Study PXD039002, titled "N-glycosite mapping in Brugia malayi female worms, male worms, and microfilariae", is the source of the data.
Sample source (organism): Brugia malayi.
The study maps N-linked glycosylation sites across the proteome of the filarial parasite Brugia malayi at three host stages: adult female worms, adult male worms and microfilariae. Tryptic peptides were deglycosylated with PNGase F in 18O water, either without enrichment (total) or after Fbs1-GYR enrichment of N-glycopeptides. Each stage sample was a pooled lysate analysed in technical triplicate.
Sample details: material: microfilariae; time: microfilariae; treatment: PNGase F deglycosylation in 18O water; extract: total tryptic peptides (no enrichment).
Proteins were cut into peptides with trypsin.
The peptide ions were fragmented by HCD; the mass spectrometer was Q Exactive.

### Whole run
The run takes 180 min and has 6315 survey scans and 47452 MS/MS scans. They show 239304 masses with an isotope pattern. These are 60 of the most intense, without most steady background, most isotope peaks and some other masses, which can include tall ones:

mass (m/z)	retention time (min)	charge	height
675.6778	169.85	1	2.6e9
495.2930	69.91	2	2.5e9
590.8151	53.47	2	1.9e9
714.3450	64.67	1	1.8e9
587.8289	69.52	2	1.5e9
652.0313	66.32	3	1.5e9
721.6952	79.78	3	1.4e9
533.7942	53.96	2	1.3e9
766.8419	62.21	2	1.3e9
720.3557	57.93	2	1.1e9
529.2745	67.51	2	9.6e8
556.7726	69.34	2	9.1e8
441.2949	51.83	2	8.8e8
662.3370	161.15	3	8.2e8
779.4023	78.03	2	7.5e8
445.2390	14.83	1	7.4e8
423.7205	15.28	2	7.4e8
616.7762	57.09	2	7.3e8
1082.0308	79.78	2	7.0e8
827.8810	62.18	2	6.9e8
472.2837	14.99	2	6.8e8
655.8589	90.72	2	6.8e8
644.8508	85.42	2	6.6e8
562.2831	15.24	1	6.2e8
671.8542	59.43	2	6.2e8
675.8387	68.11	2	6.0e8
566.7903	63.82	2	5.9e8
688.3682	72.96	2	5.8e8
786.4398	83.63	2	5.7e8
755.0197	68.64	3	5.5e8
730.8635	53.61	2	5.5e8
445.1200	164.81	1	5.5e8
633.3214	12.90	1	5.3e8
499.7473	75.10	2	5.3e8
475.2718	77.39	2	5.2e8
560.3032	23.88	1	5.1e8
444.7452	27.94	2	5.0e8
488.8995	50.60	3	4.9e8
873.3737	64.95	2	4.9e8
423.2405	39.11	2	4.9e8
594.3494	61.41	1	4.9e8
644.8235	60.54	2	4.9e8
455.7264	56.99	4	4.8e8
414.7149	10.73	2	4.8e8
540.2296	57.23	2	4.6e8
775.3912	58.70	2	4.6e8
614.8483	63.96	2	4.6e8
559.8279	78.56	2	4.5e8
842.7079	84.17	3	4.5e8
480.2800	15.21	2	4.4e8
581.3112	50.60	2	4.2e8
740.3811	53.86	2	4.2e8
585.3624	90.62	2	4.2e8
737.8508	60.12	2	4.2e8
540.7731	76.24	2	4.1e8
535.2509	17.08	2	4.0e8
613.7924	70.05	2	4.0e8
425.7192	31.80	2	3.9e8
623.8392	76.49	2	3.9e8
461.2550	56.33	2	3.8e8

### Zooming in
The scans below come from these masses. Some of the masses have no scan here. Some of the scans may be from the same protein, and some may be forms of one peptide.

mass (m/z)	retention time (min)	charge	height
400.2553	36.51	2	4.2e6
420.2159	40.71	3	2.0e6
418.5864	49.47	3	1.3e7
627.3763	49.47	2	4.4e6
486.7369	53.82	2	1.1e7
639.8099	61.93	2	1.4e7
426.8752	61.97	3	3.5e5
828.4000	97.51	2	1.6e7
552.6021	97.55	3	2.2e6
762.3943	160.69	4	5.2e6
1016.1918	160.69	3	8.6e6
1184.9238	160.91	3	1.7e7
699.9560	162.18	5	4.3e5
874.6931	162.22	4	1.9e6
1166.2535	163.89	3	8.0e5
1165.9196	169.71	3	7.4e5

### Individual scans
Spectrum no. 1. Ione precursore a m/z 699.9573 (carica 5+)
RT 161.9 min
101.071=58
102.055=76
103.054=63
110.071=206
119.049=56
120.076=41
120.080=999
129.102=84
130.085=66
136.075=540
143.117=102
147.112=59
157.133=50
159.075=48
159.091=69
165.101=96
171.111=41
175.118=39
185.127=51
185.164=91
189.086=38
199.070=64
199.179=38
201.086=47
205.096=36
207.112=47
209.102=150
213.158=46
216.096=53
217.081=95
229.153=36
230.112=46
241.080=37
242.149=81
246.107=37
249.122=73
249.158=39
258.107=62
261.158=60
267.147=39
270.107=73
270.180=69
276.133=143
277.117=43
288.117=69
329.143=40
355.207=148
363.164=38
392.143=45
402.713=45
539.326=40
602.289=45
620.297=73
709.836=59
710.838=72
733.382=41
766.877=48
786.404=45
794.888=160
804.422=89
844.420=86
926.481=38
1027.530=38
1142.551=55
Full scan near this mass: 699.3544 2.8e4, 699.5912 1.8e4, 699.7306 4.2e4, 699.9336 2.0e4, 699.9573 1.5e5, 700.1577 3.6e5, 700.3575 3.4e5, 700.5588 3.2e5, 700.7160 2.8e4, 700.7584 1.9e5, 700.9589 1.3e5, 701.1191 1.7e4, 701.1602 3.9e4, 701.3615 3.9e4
Proposed sequence: FQSSAVLALQEASEAYLVGLFEDTNLC(+57.02)AIHAK [good]
Source protein: a variant or close relative of Bm4536 (Bm4536, A0A0H5S6P0)
Identified fragments:
101.071=58 (Imm-Q)
102.055=76 (Imm-E)
103.054=63 (unassigned)
110.071=206 (Imm-H)
119.049=56 (unassigned)
120.076=41 (unassigned)
120.080=999 (Imm-F)
129.102=84 (y1-H2O)
130.085=66 (y1-NH3)
136.075=540 (Imm-Y)
143.117=102 (int AV-CO)
147.112=59 (y1)
157.133=50 (int LA-CO)
159.075=48 (int SA)
159.091=69 (unassigned)
165.101=96 (unassigned)
171.111=41 (int AV)
175.118=39 (unassigned)
185.127=51 (int LA)
185.164=91 (int VL-CO)
189.086=38 (int SE-CO)
199.070=64 (int SE-H2O)
199.179=38 (unassigned)
201.086=47 (int EA)
205.096=36 (unassigned)
207.112=47 (unassigned)
209.102=150 (int HA)
213.158=46 (int VL)
216.096=53 (int QS)
217.081=95 (int SE)
229.153=36 (unassigned)
230.112=46 (int QE-CO)
241.080=37 (unassigned)
242.149=81 (int LQ)
246.107=37 (int SSA)
249.122=73 (int FE-CO)
249.158=39 (unassigned)
258.107=62 (int QE)
261.158=60 (int LF)
267.147=39 (unassigned)
270.107=73 (int EAS-H2O)
270.180=69 (int LVG)
276.133=143 (b2)
277.117=43 (int FE)
288.117=69 (int EAS)
329.143=40 (int QEA)
355.207=148 (y3)
363.164=38 (b3)
392.143=45 (int FED)
402.713=45 (unassigned)
539.326=40 (y5)
602.289=45 (b6-H2O)
620.297=73 (b6)
709.836=59 (y12²⁺)
710.838=72 (unassigned)
733.382=41 (b7)
766.877=48 (unassigned)
786.404=45 (b8-H2O)
794.888=160 (y14²⁺)
804.422=89 (b8)
844.420=86 (y15²⁺)
926.481=38 (y8)
1027.530=38 (y9)
1142.551=55 (y10)

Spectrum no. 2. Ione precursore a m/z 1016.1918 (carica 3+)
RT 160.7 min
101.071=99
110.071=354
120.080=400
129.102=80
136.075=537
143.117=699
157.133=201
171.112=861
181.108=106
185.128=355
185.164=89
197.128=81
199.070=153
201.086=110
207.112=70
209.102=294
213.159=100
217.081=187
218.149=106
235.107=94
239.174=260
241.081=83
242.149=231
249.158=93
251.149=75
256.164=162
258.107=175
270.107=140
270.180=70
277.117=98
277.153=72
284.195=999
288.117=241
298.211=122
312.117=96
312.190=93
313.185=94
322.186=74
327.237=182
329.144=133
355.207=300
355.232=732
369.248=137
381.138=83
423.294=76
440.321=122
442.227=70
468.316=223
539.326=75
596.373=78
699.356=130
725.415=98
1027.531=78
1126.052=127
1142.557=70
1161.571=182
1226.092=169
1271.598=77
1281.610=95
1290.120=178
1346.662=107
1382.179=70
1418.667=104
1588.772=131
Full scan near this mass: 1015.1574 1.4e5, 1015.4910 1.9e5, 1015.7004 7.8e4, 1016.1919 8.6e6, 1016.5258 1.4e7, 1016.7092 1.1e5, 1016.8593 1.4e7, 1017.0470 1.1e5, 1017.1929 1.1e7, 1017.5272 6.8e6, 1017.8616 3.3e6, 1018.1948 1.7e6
Against scan 1, the neutral mass is about 449.20 Da lighter. Recurring here: scan 1's y3, y5, y9 and y10. Shifted by that mass: scan 1's b8 to 355.232 (b4 here).
Proposed sequence: AVLALQEASEAYLVGLFEDTNLC(+57.02)AIHAK [firm]
Source protein: a variant or close relative of Bm4536 (Bm4536, A0A0H5S6P0)
Identified fragments:
101.071=99 (Imm-Q)
110.071=354 (Imm-H)
120.080=400 (Imm-F)
129.102=80 (y1-H2O)
136.075=537 (Imm-Y)
143.117=699 (a2)
157.133=201 (int LA-CO)
171.112=861 (b2)
181.108=106 (int HA-CO)
185.128=355 (int LA)
185.164=89 (int VL-CO)
197.128=81 (unassigned)
199.070=153 (int SE-H2O)
201.086=110 (int EA)
207.112=70 (int AY-CO)
209.102=294 (int HA)
213.159=100 (int VL)
217.081=187 (int SE)
218.149=106 (y2)
235.107=94 (int AY)
239.174=260 (unassigned)
241.081=83 (unassigned)
242.149=231 (int LQ)
249.158=93 (int YL-CO)
251.149=75 (int IH)
256.164=162 (unassigned)
258.107=175 (int QE)
270.107=140 (int EAS-H2O)
270.180=70 (int LVG)
277.117=98 (int FE)
277.153=72 (int YL)
284.195=999 (b3)
288.117=241 (int EAS)
298.211=122 (int LAL)
312.117=96 (unassigned)
312.190=93 (unassigned)
313.185=94 (int ALQ)
322.186=74 (int AIH)
327.237=182 (a4)
329.144=133 (int QEA)
355.207=300 (y3)
355.232=732 (b4)
369.248=137 (unassigned)
381.138=83 (unassigned)
423.294=76 (unassigned)
440.321=122 (a5)
442.227=70 (int ALQE)
468.316=223 (b5)
539.326=75 (y5)
596.373=78 (b6)
699.356=130 (y6)
725.415=98 (b7)
1027.531=78 (y9)
1126.052=127 (y20²⁺)
1142.557=70 (y10)
1161.571=182 (y21²⁺)
1226.092=169 (y22²⁺)
1271.598=77 (y11)
1281.610=95 (y23-NH3²⁺)
1290.120=178 (y23²⁺)
1346.662=107 (y24²⁺)
1382.179=70 (y25²⁺)
1418.667=104 (y12)
1588.772=131 (y14)

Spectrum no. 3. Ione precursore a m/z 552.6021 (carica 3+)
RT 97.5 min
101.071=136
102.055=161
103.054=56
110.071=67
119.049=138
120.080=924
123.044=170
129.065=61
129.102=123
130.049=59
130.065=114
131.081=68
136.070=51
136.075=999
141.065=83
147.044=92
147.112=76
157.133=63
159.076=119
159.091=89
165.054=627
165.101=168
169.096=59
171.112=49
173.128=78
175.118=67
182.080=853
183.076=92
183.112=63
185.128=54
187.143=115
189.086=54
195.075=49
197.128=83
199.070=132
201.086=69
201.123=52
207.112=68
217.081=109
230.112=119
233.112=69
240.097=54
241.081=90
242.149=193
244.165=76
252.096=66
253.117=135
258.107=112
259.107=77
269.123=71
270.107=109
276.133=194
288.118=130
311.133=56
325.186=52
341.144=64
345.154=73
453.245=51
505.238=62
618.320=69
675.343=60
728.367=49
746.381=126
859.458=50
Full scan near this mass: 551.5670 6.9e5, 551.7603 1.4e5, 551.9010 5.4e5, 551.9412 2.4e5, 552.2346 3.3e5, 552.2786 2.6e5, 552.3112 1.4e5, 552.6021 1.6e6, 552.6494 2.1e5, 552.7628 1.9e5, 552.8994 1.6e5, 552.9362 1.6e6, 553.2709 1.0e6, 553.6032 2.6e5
Proposed sequence: FQSAAIGALQEASEAY [firm]
Source protein: Bm4536 (Bm4536, A0A0H5S6P0)
Identified fragments:
101.071=136 (Imm-Q)
102.055=161 (Imm-E)
103.054=56 (unassigned)
110.071=67 (unassigned)
119.049=138 (unassigned)
120.080=924 (Imm-F)
123.044=170 (unassigned)
129.065=61 (int GA)
129.102=123 (unassigned)
130.049=59 (unassigned)
130.065=114 (unassigned)
131.081=68 (int SA-CO)
136.070=51 (unassigned)
136.075=999 (Imm-Y)
141.065=83 (int SA-H2O)
147.044=92 (unassigned)
147.112=76 (unassigned)
157.133=63 (int AI-CO)
159.076=119 (int SA)
159.091=89 (unassigned)
165.054=627 (unassigned)
165.101=168 (unassigned)
169.096=59 (unassigned)
171.112=49 (int IG)
173.128=78 (unassigned)
175.118=67 (unassigned)
182.080=853 (y1)
183.076=92 (int EA-H2O)
183.112=63 (unassigned)
185.128=54 (int AI)
187.143=115 (unassigned)
189.086=54 (int SE-CO)
195.075=49 (unassigned)
197.128=83 (unassigned)
199.070=132 (int SE-H2O)
201.086=69 (int EA)
201.123=52 (unassigned)
207.112=68 (unassigned)
217.081=109 (int SE)
230.112=119 (int SAA)
233.112=69 (unassigned)
240.097=54 (int QE-H2O)
241.081=90 (unassigned)
242.149=193 (int LQ)
244.165=76 (unassigned)
252.096=66 (unassigned)
253.117=135 (y2)
258.107=112 (int QE)
259.107=77 (b2-NH3)
269.123=71 (unassigned)
270.107=109 (int EAS-H2O)
276.133=194 (b2)
288.118=130 (int EAS)
311.133=56 (unassigned)
325.186=52 (unassigned)
341.144=64 (unassigned)
345.154=73 (b3-H2O)
453.245=51 (unassigned)
505.238=62 (b5)
618.320=69 (b6)
675.343=60 (b7)
728.367=49 (b8-H2O)
746.381=126 (b8)
859.458=50 (b9)

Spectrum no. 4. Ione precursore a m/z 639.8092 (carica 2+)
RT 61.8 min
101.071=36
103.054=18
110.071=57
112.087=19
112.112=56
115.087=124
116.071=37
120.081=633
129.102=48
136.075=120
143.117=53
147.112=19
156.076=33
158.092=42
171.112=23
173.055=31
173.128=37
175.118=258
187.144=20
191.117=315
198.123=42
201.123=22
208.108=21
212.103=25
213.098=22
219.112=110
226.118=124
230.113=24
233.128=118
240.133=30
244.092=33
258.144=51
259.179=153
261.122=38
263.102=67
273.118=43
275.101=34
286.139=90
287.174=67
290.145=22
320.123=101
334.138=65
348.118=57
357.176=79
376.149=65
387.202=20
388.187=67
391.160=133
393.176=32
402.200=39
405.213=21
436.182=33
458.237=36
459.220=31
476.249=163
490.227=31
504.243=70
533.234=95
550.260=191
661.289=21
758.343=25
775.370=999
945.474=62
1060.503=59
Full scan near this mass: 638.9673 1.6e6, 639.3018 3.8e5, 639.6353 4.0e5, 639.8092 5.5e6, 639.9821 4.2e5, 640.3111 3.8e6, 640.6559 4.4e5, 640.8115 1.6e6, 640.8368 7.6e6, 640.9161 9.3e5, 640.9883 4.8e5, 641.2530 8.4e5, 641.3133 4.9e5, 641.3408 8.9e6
Proposed sequence: AFDGIPQPYDR [firm]
Source protein: Large ribosomal subunit protein uL13 (bma-rpl-16, A0A0I9N7Q5)
Identified fragments:
101.071=36 (Imm-Q)
103.054=18 (unassigned)
110.071=57 (unassigned)
112.087=19 (Imm-R-NH3)
112.112=56 (unassigned)
115.087=124 (unassigned)
116.071=37 (unassigned)
120.081=633 (Imm-F)
129.102=48 (unassigned)
136.075=120 (Imm-Y)
143.117=53 (int GI-CO)
147.112=19 (unassigned)
156.076=33 (unassigned)
158.092=42 (y1-NH3)
171.112=23 (int GI)
173.055=31 (int DG)
173.128=37 (unassigned)
175.118=258 (y1)
187.144=20 (unassigned)
191.117=315 (a2)
198.123=42 (int PQ-CO)
201.123=22 (unassigned)
208.108=21 (unassigned)
212.103=25 (unassigned)
213.098=22 (unassigned)
219.112=110 (b2)
226.118=124 (int PQ)
230.113=24 (unassigned)
233.128=118 (int PY-CO)
240.133=30 (unassigned)
244.092=33 (unassigned)
258.144=51 (unassigned)
259.179=153 (unassigned)
261.122=38 (int PY)
263.102=67 (int FD)
273.118=43 (y2-NH3)
275.101=34 (unassigned)
286.139=90 (int DGI)
287.174=67 (unassigned)
290.145=22 (y2)
320.123=101 (int FDG)
334.138=65 (b3)
348.118=57 (unassigned)
357.176=79 (unassigned)
376.149=65 (int PYD)
387.202=20 (unassigned)
388.187=67 (y6²⁺)
391.160=133 (b4)
393.176=32 (unassigned)
402.200=39 (unassigned)
405.213=21 (unassigned)
436.182=33 (y3-NH3)
458.237=36 (unassigned)
459.220=31 (unassigned)
476.249=163 (a5)
490.227=31 (unassigned)
504.243=70 (b5)
533.234=95 (y4-NH3)
550.260=191 (y4)
661.289=21 (y5-NH3)
758.343=25 (y6-NH3)
775.370=999 (y6)
945.474=62 (y8)
1060.503=59 (y9)

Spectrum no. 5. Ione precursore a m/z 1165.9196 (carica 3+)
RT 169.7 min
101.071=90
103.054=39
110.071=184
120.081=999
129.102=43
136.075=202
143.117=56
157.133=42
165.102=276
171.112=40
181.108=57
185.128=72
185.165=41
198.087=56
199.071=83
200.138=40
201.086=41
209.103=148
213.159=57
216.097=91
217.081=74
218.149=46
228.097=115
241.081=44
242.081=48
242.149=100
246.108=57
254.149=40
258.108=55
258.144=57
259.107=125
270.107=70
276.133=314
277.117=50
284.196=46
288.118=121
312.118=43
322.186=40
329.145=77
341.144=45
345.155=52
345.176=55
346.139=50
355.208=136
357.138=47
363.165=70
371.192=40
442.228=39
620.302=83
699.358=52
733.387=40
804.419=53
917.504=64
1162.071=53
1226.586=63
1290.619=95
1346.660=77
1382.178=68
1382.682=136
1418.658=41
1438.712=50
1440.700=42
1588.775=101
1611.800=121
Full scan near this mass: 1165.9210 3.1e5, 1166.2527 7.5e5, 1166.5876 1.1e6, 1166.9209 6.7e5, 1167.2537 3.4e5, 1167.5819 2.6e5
The same neutral mass as scan 1, at another charge, but 8 min later. The peaks in common include scan 1's b2, b3, b6, b7, b8 and y3.
Proposed sequence: FQSSAVLALQEASEAYLVGLFEDTNLC(+57.02)AIHAK [good]
Source protein: a variant or close relative of Bm4536 (Bm4536, A0A0H5S6P0)
Identified fragments:
101.071=90 (Imm-Q)
103.054=39 (unassigned)
110.071=184 (Imm-H)
120.081=999 (Imm-F)
129.102=43 (y1-H2O)
136.075=202 (Imm-Y)
143.117=56 (int AV-CO)
157.133=42 (int LA-CO)
165.102=276 (unassigned)
171.112=40 (int AV)
181.108=57 (int HA-CO)
185.128=72 (int LA)
185.165=41 (int VL-CO)
198.087=56 (int QS-H2O)
199.071=83 (int SE-H2O)
200.138=40 (y2-H2O)
201.086=41 (int EA)
209.103=148 (int HA)
213.159=57 (int VL)
216.097=91 (int QS)
217.081=74 (int SE)
218.149=46 (y2)
228.097=115 (int SSA-H2O)
241.081=44 (unassigned)
242.081=48 (unassigned)
242.149=100 (int LQ)
246.108=57 (int SSA)
254.149=40 (unassigned)
258.108=55 (int QE)
258.144=57 (int SAV)
259.107=125 (b2-NH3)
270.107=70 (int EAS-H2O)
276.133=314 (b2)
277.117=50 (int FE)
284.196=46 (int AVL)
288.118=121 (int EAS)
312.118=43 (unassigned)
322.186=40 (int AIH)
329.145=77 (int QEA)
341.144=45 (unassigned)
345.155=52 (b3-H2O)
345.176=55 (int SSAV)
346.139=50 (b3-NH3)
355.208=136 (y3)
357.138=47 (unassigned)
363.165=70 (b3)
371.192=40 (int LQE)
442.228=39 (int ALQE)
620.302=83 (b6)
699.358=52 (y6)
733.387=40 (b7)
804.419=53 (b8)
917.504=64 (b9)
1162.071=53 (unassigned)
1226.586=63 (unassigned)
1290.619=95 (unassigned)
1346.660=77 (y24²⁺)
1382.178=68 (y25²⁺)
1382.682=136 (y25²⁺+i)
1418.658=41 (y12)
1438.712=50 (y26²⁺)
1440.700=42 (unassigned)
1588.775=101 (y14)
1611.800=121 (unassigned)

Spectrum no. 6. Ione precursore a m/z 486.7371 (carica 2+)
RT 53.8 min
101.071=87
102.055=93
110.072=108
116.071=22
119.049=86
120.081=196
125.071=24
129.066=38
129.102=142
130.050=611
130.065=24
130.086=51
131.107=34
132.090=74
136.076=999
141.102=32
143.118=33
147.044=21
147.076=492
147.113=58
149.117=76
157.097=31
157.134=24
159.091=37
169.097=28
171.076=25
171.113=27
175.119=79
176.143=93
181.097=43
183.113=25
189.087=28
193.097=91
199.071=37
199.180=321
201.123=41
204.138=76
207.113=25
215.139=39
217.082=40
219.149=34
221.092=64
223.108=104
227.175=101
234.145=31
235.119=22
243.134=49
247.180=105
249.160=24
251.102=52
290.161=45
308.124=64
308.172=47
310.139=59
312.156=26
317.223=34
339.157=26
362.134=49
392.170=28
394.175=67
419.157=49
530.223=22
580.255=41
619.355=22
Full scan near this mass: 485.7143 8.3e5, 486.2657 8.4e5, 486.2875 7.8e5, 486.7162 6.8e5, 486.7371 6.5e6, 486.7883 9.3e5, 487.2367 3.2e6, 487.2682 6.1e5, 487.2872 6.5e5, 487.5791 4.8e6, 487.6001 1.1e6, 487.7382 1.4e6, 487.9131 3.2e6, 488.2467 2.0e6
Proposed sequence: LIESYGYQ [speculative]
Source protein: Large ribosomal subunit protein uL13 (bma-rpl-16, A0A0I9N7Q5), if the peptide is right
Identified fragments:
101.071=87 (Imm-Q)
102.055=93 (Imm-E)
110.072=108 (unassigned)
116.071=22 (unassigned)
119.049=86 (unassigned)
120.081=196 (unassigned)
125.071=24 (unassigned)
129.066=38 (y1-H2O)
129.102=142 (unassigned)
130.050=611 (y1-NH3)
130.065=24 (unassigned)
130.086=51 (unassigned)
131.107=34 (unassigned)
132.090=74 (unassigned)
136.076=999 (Imm-Y)
141.102=32 (unassigned)
143.118=33 (unassigned)
147.044=21 (unassigned)
147.076=492 (y1)
147.113=58 (unassigned)
149.117=76 (unassigned)
157.097=31 (unassigned)
157.134=24 (unassigned)
159.091=37 (unassigned)
169.097=28 (unassigned)
171.076=25 (unassigned)
171.113=27 (unassigned)
175.119=79 (unassigned)
176.143=93 (unassigned)
181.097=43 (unassigned)
183.113=25 (unassigned)
189.087=28 (int ES-CO)
193.097=91 (int YG-CO)
199.071=37 (int ES-H2O)
199.180=321 (a2)
201.123=41 (unassigned)
204.138=76 (unassigned)
207.113=25 (unassigned)
215.139=39 (int IE-CO)
217.082=40 (int ES)
219.149=34 (unassigned)
221.092=64 (int YG)
223.108=104 (int SY-CO)
227.175=101 (b2)
234.145=31 (unassigned)
235.119=22 (unassigned)
243.134=49 (int IE)
247.180=105 (unassigned)
249.160=24 (unassigned)
251.102=52 (int SY)
290.161=45 (unassigned)
308.124=64 (int SYG)
308.172=47 (unassigned)
310.139=59 (y2)
312.156=26 (unassigned)
317.223=34 (unassigned)
339.157=26 (unassigned)
362.134=49 (unassigned)
392.170=28 (unassigned)
394.175=67 (unassigned)
419.157=49 (unassigned)
530.223=22 (y4)
580.255=41 (unassigned)
619.355=22 (unassigned)

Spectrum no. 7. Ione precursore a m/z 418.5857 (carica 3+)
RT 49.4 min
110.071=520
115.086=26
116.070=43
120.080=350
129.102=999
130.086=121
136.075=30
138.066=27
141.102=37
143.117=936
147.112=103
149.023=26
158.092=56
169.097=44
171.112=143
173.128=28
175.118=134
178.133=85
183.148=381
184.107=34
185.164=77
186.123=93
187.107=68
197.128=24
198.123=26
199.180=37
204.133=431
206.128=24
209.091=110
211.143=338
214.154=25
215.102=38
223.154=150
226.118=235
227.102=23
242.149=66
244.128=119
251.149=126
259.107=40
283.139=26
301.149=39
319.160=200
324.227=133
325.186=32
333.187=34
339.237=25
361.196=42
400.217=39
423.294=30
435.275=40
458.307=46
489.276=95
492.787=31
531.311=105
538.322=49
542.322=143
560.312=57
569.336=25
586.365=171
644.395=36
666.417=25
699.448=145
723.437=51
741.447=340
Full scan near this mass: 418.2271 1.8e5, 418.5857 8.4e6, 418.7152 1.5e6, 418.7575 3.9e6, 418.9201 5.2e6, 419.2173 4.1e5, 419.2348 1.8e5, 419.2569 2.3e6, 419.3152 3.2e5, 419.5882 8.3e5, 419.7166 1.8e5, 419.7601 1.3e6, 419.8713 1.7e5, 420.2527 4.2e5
Proposed sequence: GLVDKPIIVDGK [firm]
Source protein: Large ribosomal subunit protein uL13 (bma-rpl-16, A0A0I9N7Q5)
Identified fragments:
110.071=520 (unassigned)
115.086=26 (unassigned)
116.070=43 (unassigned)
120.080=350 (unassigned)
129.102=999 (y1-H2O)
130.086=121 (y1-NH3)
136.075=30 (unassigned)
138.066=27 (unassigned)
141.102=37 (unassigned)
143.117=936 (a2)
147.112=103 (y1)
149.023=26 (unassigned)
158.092=56 (unassigned)
169.097=44 (unassigned)
171.112=143 (b2)
173.128=28 (unassigned)
175.118=134 (unassigned)
178.133=85 (unassigned)
183.148=381 (unassigned)
184.107=34 (unassigned)
185.164=77 (unassigned)
186.123=93 (y2-H2O)
187.107=68 (y2-NH3)
197.128=24 (unassigned)
198.123=26 (unassigned)
199.180=37 (unassigned)
204.133=431 (y2)
206.128=24 (unassigned)
209.091=110 (unassigned)
211.143=338 (unassigned)
214.154=25 (unassigned)
215.102=38 (unassigned)
223.154=150 (unassigned)
226.118=235 (unassigned)
227.102=23 (unassigned)
242.149=66 (unassigned)
244.128=119 (unassigned)
251.149=126 (unassigned)
259.107=40 (unassigned)
283.139=26 (unassigned)
301.149=39 (y3-H2O)
319.160=200 (y3)
324.227=133 (int PII)
325.186=32 (unassigned)
333.187=34 (unassigned)
339.237=25 (int KPI)
361.196=42 (unassigned)
400.217=39 (y4-H2O)
423.294=30 (int PIIV)
435.275=40 (y8²⁺)
458.307=46 (unassigned)
489.276=95 (unassigned)
492.787=31 (y9²⁺)
531.311=105 (y5)
538.322=49 (int PIIVD)
542.322=143 (y10²⁺)
560.312=57 (unassigned)
569.336=25 (unassigned)
586.365=171 (unassigned)
644.395=36 (y6)
666.417=25 (unassigned)
699.448=145 (unassigned)
723.437=51 (b7)
741.447=340 (y7)

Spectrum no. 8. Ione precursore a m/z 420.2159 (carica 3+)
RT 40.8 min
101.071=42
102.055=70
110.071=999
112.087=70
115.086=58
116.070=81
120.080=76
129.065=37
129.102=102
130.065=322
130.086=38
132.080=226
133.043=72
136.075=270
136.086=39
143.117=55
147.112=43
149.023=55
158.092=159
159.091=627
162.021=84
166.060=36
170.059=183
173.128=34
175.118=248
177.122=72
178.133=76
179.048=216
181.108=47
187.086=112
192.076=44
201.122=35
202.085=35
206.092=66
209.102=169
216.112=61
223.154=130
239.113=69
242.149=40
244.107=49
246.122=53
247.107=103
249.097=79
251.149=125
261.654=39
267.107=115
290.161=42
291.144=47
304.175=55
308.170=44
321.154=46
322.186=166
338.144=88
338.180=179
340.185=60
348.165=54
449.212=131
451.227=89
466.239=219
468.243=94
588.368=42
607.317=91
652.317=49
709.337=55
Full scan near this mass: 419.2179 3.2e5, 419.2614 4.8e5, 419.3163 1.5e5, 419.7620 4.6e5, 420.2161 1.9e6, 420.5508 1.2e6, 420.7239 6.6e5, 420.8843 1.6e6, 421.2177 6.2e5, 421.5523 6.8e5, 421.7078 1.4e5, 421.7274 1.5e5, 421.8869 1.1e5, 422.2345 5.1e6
Proposed sequence: LAHEVGWQYR [firm]
Source protein: Large ribosomal subunit protein uL13 (bma-rpl-16, A0A0I9N7Q5)
Identified fragments:
101.071=42 (Imm-Q)
102.055=70 (Imm-E)
110.071=999 (Imm-H)
112.087=70 (Imm-R-NH3)
115.086=58 (unassigned)
116.070=81 (unassigned)
120.080=76 (unassigned)
129.065=37 (unassigned)
129.102=102 (unassigned)
130.065=322 (unassigned)
130.086=38 (unassigned)
132.080=226 (unassigned)
133.043=72 (unassigned)
136.075=270 (Imm-Y)
136.086=39 (unassigned)
143.117=55 (unassigned)
147.112=43 (unassigned)
149.023=55 (unassigned)
158.092=159 (y1-NH3)
159.091=627 (Imm-W)
162.021=84 (unassigned)
166.060=36 (unassigned)
170.059=183 (unassigned)
173.128=34 (unassigned)
175.118=248 (y1)
177.122=72 (unassigned)
178.133=76 (unassigned)
179.048=216 (unassigned)
181.108=47 (int AH-CO)
187.086=112 (unassigned)
192.076=44 (unassigned)
201.122=35 (unassigned)
202.085=35 (unassigned)
206.092=66 (unassigned)
209.102=169 (int AH)
216.112=61 (int GW-CO)
223.154=130 (unassigned)
239.113=69 (int HE-CO)
242.149=40 (unassigned)
244.107=49 (int GW)
246.122=53 (unassigned)
247.107=103 (unassigned)
249.097=79 (int HE-H2O)
251.149=125 (unassigned)
261.654=39 (unassigned)
267.107=115 (int HE)
290.161=42 (unassigned)
291.144=47 (unassigned)
304.175=55 (b3-H2O)
308.170=44 (unassigned)
321.154=46 (y2-NH3)
322.186=166 (b3)
338.144=88 (int AHE)
338.180=179 (y2)
340.185=60 (unassigned)
348.165=54 (unassigned)
449.212=131 (y3-NH3)
451.227=89 (b4)
466.239=219 (y3)
468.243=94 (unassigned)
588.368=42 (unassigned)
607.317=91 (b6)
652.317=49 (y4)
709.337=55 (y5)

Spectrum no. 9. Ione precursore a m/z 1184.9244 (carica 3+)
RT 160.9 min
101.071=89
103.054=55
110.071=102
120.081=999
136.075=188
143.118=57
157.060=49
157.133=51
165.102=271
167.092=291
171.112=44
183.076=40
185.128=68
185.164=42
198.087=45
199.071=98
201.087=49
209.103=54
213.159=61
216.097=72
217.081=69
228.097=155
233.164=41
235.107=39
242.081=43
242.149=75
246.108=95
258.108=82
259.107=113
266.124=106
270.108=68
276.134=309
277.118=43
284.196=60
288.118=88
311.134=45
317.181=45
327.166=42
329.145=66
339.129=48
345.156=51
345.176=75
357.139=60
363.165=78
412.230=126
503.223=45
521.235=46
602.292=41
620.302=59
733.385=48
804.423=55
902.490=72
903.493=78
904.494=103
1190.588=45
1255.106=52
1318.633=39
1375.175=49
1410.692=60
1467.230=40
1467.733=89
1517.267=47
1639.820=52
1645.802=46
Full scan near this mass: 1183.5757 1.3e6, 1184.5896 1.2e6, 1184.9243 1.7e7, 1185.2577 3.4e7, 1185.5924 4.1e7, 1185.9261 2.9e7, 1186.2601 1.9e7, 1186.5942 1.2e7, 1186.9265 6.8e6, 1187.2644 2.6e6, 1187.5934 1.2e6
Proposed sequence: FQSSAVLALQEASEAYLVGLFEDTNLC(+57.02)AIH(+57.02)AK [speculative]
Source protein: a variant or close relative of Bm4536 (Bm4536, A0A0H5S6P0), if the peptide is right
Identified fragments:
101.071=89 (Imm-Q)
103.054=55 (unassigned)
110.071=102 (Imm-H)
120.081=999 (Imm-F)
136.075=188 (Imm-Y)
143.118=57 (int AV-CO)
157.060=49 (unassigned)
157.133=51 (int LA-CO)
165.102=271 (unassigned)
167.092=291 (unassigned)
171.112=44 (int AV)
183.076=40 (int EA-H2O)
185.128=68 (int LA)
185.164=42 (int VL-CO)
198.087=45 (int QS-H2O)
199.071=98 (int SE-H2O)
201.087=49 (int EA)
209.103=54 (unassigned)
213.159=61 (int VL)
216.097=72 (int QS)
217.081=69 (int SE)
228.097=155 (int SSA-H2O)
233.164=41 (unassigned)
235.107=39 (int AY)
242.081=43 (unassigned)
242.149=75 (int LQ)
246.108=95 (int SSA)
258.108=82 (int QE)
259.107=113 (b2-NH3)
266.124=106 (int H(+57.02)A)
270.108=68 (int EAS-H2O)
276.134=309 (b2)
277.118=43 (int FE)
284.196=60 (int AVL)
288.118=88 (int EAS)
311.134=45 (int QEA-H2O)
317.181=45 (unassigned)
327.166=42 (unassigned)
329.145=66 (int QEA)
339.129=48 (unassigned)
345.156=51 (b3-H2O)
345.176=75 (int SSAV)
357.139=60 (unassigned)
363.165=78 (b3)
412.230=126 (y3)
503.223=45 (b5-H2O)
521.235=46 (b5)
602.292=41 (b6-H2O)
620.302=59 (b6)
733.385=48 (b7)
804.423=55 (b8)
902.490=72 (unassigned)
903.493=78 (unassigned)
904.494=103 (unassigned)
1190.588=45 (unassigned)
1255.106=52 (unassigned)
1318.633=39 (y23²⁺)
1375.175=49 (y24²⁺)
1410.692=60 (y25²⁺)
1467.230=40 (y26²⁺)
1467.733=89 (y26²⁺+i)
1517.267=47 (unassigned)
1639.820=52 (unassigned)
1645.802=46 (y14)

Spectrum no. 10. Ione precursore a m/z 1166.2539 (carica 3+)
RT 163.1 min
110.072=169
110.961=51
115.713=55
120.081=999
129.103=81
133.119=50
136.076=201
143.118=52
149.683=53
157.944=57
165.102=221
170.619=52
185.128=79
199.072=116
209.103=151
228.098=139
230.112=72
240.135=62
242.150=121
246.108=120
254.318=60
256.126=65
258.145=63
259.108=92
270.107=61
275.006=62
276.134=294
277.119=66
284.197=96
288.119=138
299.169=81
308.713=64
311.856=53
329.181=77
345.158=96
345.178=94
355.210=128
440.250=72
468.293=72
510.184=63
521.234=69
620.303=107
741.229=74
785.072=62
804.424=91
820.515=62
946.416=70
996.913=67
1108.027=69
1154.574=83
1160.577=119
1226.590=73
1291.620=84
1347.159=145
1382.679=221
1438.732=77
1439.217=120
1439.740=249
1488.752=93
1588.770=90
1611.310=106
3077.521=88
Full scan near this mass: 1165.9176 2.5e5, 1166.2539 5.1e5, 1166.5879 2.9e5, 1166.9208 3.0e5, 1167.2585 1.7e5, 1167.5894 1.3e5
Proposed sequence: FQSSAVLALQEASEAYLVGLFEDTN(+0.98)LC(+57.02)AIHAK [tentative]; FQSSAVLALQ(+0.98)EASEAYLVGLFEDTNLC(+57.02)AIHAK [speculative]
Source protein: a variant or close relative of Bm4536 (Bm4536, A0A0H5S6P0), if the peptide is right
Identified fragments (first sequence):
110.072=169 (Imm-H)
110.961=51 (unassigned)
115.713=55 (unassigned)
120.081=999 (Imm-F)
129.103=81 (y1-H2O)
133.119=50 (unassigned)
136.076=201 (Imm-Y)
143.118=52 (unassigned)
149.683=53 (unassigned)
157.944=57 (unassigned)
165.102=221 (unassigned)
170.619=52 (unassigned)
185.128=79 (int LA)
199.072=116 (unassigned)
209.103=151 (int HA)
228.098=139 (int SSA-H2O)
230.112=72 (unassigned)
240.135=62 (int SAV-H2O)
242.150=121 (int LQ)
246.108=120 (int SSA)
254.318=60 (unassigned)
256.126=65 (unassigned)
258.145=63 (int SAV)
259.108=92 (b2-NH3)
270.107=61 (int EAS-H2O)
275.006=62 (unassigned)
276.134=294 (b2)
277.119=66 (int FE)
284.197=96 (int AVL)
288.119=138 (int EAS)
299.169=81 (unassigned)
308.713=64 (unassigned)
311.856=53 (unassigned)
329.181=77 (unassigned)
345.158=96 (b3-H2O)
345.178=94 (int SSAV)
355.210=128 (y3)
440.250=72 (unassigned)
468.293=72 (y4)
510.184=63 (unassigned)
521.234=69 (b5)
620.303=107 (b6)
741.229=74 (unassigned)
785.072=62 (unassigned)
804.424=91 (b8)
820.515=62 (unassigned)
946.416=70 (unassigned)
996.913=67 (unassigned)
1108.027=69 (unassigned)
1154.574=83 (unassigned)
1160.577=119 (prec-NH3³⁺)
1226.590=73 (y22²⁺)
1291.620=84 (unassigned)
1347.159=145 (y24²⁺)
1382.679=221 (y25²⁺)
1438.732=77 (unassigned)
1439.217=120 (y26²⁺)
1439.740=249 (unassigned)
1488.752=93 (y27²⁺)
1588.770=90 (unassigned)
1611.310=106 (y30²⁺)
3077.521=88 (unassigned)

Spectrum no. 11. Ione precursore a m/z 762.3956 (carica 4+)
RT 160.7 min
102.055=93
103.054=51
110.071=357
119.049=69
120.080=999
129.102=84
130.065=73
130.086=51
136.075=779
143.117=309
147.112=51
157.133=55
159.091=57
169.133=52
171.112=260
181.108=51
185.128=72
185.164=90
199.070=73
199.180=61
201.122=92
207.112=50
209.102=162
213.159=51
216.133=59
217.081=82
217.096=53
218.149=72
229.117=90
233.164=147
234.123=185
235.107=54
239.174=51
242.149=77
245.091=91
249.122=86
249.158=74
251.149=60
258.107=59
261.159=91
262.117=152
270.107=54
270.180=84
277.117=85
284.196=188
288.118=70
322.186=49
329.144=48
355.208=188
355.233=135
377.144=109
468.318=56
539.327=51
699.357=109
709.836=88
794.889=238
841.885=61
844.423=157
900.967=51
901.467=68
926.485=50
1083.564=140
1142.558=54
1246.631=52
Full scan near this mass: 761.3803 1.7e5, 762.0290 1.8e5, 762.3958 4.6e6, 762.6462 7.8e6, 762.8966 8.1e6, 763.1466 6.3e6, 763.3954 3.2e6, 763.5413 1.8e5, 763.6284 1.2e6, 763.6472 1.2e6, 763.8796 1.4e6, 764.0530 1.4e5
Same neutral mass as scan 2, in a different charge state and at about the same time. Shared peaks include that scan's b3, b4, b5, y2, y3, y5, y6 and y10.
Proposed sequence: AVLALQEASEAYLVGLFEDTNLC(+57.02)AIHAK [firm]
Source protein: a variant or close relative of Bm4536 (Bm4536, A0A0H5S6P0)
Identified fragments:
102.055=93 (Imm-E)
103.054=51 (unassigned)
110.071=357 (Imm-H)
119.049=69 (unassigned)
120.080=999 (Imm-F)
129.102=84 (y1-H2O)
130.065=73 (unassigned)
130.086=51 (y1-NH3)
136.075=779 (Imm-Y)
143.117=309 (a2)
147.112=51 (y1)
157.133=55 (int LA-CO)
159.091=57 (unassigned)
169.133=52 (unassigned)
171.112=260 (b2)
181.108=51 (int HA-CO)
185.128=72 (int LA)
185.164=90 (int VL-CO)
199.070=73 (int SE-H2O)
199.180=61 (unassigned)
201.122=92 (y2-NH3)
207.112=50 (int AY-CO)
209.102=162 (int HA)
213.159=51 (int VL)
216.133=59 (unassigned)
217.081=82 (int SE)
217.096=53 (unassigned)
218.149=72 (y2)
229.117=90 (unassigned)
233.164=147 (int LF-CO)
234.123=185 (unassigned)
235.107=54 (int AY)
239.174=51 (unassigned)
242.149=77 (int LQ)
245.091=91 (unassigned)
249.122=86 (int FE-CO)
249.158=74 (unassigned)
251.149=60 (int IH)
258.107=59 (int QE)
261.159=91 (int LF)
262.117=152 (unassigned)
270.107=54 (int EAS-H2O)
270.180=84 (int LVG)
277.117=85 (int FE)
284.196=188 (b3)
288.118=70 (int EAS)
322.186=49 (int AIH)
329.144=48 (int QEA)
355.208=188 (y3)
355.233=135 (b4)
377.144=109 (unassigned)
468.318=56 (b5)
539.327=51 (y5)
699.357=109 (y6)
709.836=88 (y12²⁺)
794.889=238 (y14²⁺)
841.885=61 (unassigned)
844.423=157 (y15²⁺)
900.967=51 (y16²⁺)
901.467=68 (y16²⁺+i)
926.485=50 (y8)
1083.564=140 (b11)
1142.558=54 (y10)
1246.631=52 (b12)

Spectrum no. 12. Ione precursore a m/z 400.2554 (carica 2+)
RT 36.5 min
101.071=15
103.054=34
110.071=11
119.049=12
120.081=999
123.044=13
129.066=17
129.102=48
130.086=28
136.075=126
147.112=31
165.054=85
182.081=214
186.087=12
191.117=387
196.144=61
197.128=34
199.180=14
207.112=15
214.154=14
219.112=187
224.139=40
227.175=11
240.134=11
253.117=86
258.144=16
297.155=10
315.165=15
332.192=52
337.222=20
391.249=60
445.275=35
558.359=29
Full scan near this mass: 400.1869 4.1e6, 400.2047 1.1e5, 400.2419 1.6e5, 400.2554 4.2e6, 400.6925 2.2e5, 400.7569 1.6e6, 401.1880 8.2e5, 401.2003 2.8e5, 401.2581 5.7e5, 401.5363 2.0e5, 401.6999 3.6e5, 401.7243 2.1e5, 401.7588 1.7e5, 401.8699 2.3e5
Proposed sequence: QLLLGQK [good]
Source protein: Large ribosomal subunit protein uL13 (bma-rpl-16, A0A0I9N7Q5)
Identified fragments:
101.071=15 (a1)
103.054=34 (unassigned)
110.071=11 (unassigned)
119.049=12 (unassigned)
120.081=999 (unassigned)
123.044=13 (unassigned)
129.066=17 (unassigned)
129.102=48 (y1-H2O)
130.086=28 (y1-NH3)
136.075=126 (unassigned)
147.112=31 (y1)
165.054=85 (unassigned)
182.081=214 (unassigned)
186.087=12 (unassigned)
191.117=387 (unassigned)
196.144=61 (unassigned)
197.128=34 (unassigned)
199.180=14 (unassigned)
207.112=15 (unassigned)
214.154=14 (a2)
219.112=187 (unassigned)
224.139=40 (b2-H2O)
227.175=11 (unassigned)
240.134=11 (unassigned)
253.117=86 (unassigned)
258.144=16 (y2-NH3)
297.155=10 (unassigned)
315.165=15 (y3-NH3)
332.192=52 (y3)
337.222=20 (b3-H2O)
391.249=60 (prec-H2O²⁺)
445.275=35 (y4)
558.359=29 (y5)

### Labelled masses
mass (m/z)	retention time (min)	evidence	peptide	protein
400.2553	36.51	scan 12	QLLLGQK	bma-rpl-16
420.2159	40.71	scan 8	LAHEVGWQYR	bma-rpl-16
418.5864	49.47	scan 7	GLVDKPIIVDGK	bma-rpl-16
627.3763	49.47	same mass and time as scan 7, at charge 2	GLVDKPIIVDGK	bma-rpl-16
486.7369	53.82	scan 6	LIESYGYQ (only a guess)	bma-rpl-16, if the peptide is right
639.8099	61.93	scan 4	AFDGIPQPYDR	bma-rpl-16
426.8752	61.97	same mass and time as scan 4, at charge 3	AFDGIPQPYDR	bma-rpl-16
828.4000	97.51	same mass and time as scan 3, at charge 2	FQSAAIGALQEASEAY	Bm4536 (A0A0H5S6P0)
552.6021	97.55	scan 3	FQSAAIGALQEASEAY	Bm4536 (A0A0H5S6P0)
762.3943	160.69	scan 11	AVLALQEASEAYLVGLFEDTNLC(+57.02)AIHAK	a variant or close relative of Bm4536 (A0A0H5S6P0)
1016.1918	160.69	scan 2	AVLALQEASEAYLVGLFEDTNLC(+57.02)AIHAK	a variant or close relative of Bm4536 (A0A0H5S6P0)
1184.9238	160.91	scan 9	FQSSAVLALQEASEAYLVGLFEDTNLC(+57.02)AIH(+57.02)AK (only a guess)	a variant or close relative of Bm4536 (A0A0H5S6P0), if the peptide is right
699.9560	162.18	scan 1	FQSSAVLALQEASEAYLVGLFEDTNLC(+57.02)AIHAK	a variant or close relative of Bm4536 (A0A0H5S6P0)
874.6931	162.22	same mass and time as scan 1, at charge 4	FQSSAVLALQEASEAYLVGLFEDTNLC(+57.02)AIHAK	a variant or close relative of Bm4536 (A0A0H5S6P0)
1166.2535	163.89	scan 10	FQSSAVLALQEASEAYLVGLFEDTN(+0.98)LC(+57.02)AIHAK (only a guess)	a variant or close relative of Bm4536 (A0A0H5S6P0), if the peptide is right
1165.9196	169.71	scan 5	FQSSAVLALQEASEAYLVGLFEDTNLC(+57.02)AIHAK	a variant or close relative of Bm4536 (A0A0H5S6P0)

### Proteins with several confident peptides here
- Scans 1, 2, 3, 5 and 11: 3 peptides of Bm4536 (Bm4536, A0A0H5S6P0) or of its close relatives. Scans 9 and 10 may belong here too.
- Scans 4, 7, 8 and 12: 4 peptides of Large ribosomal subunit protein uL13 (bma-rpl-16, A0A0I9N7Q5). These scans cover residues 25-36, 50-56, 128-138 and 165-174 of its 226 residues. Scan 6 may belong here too.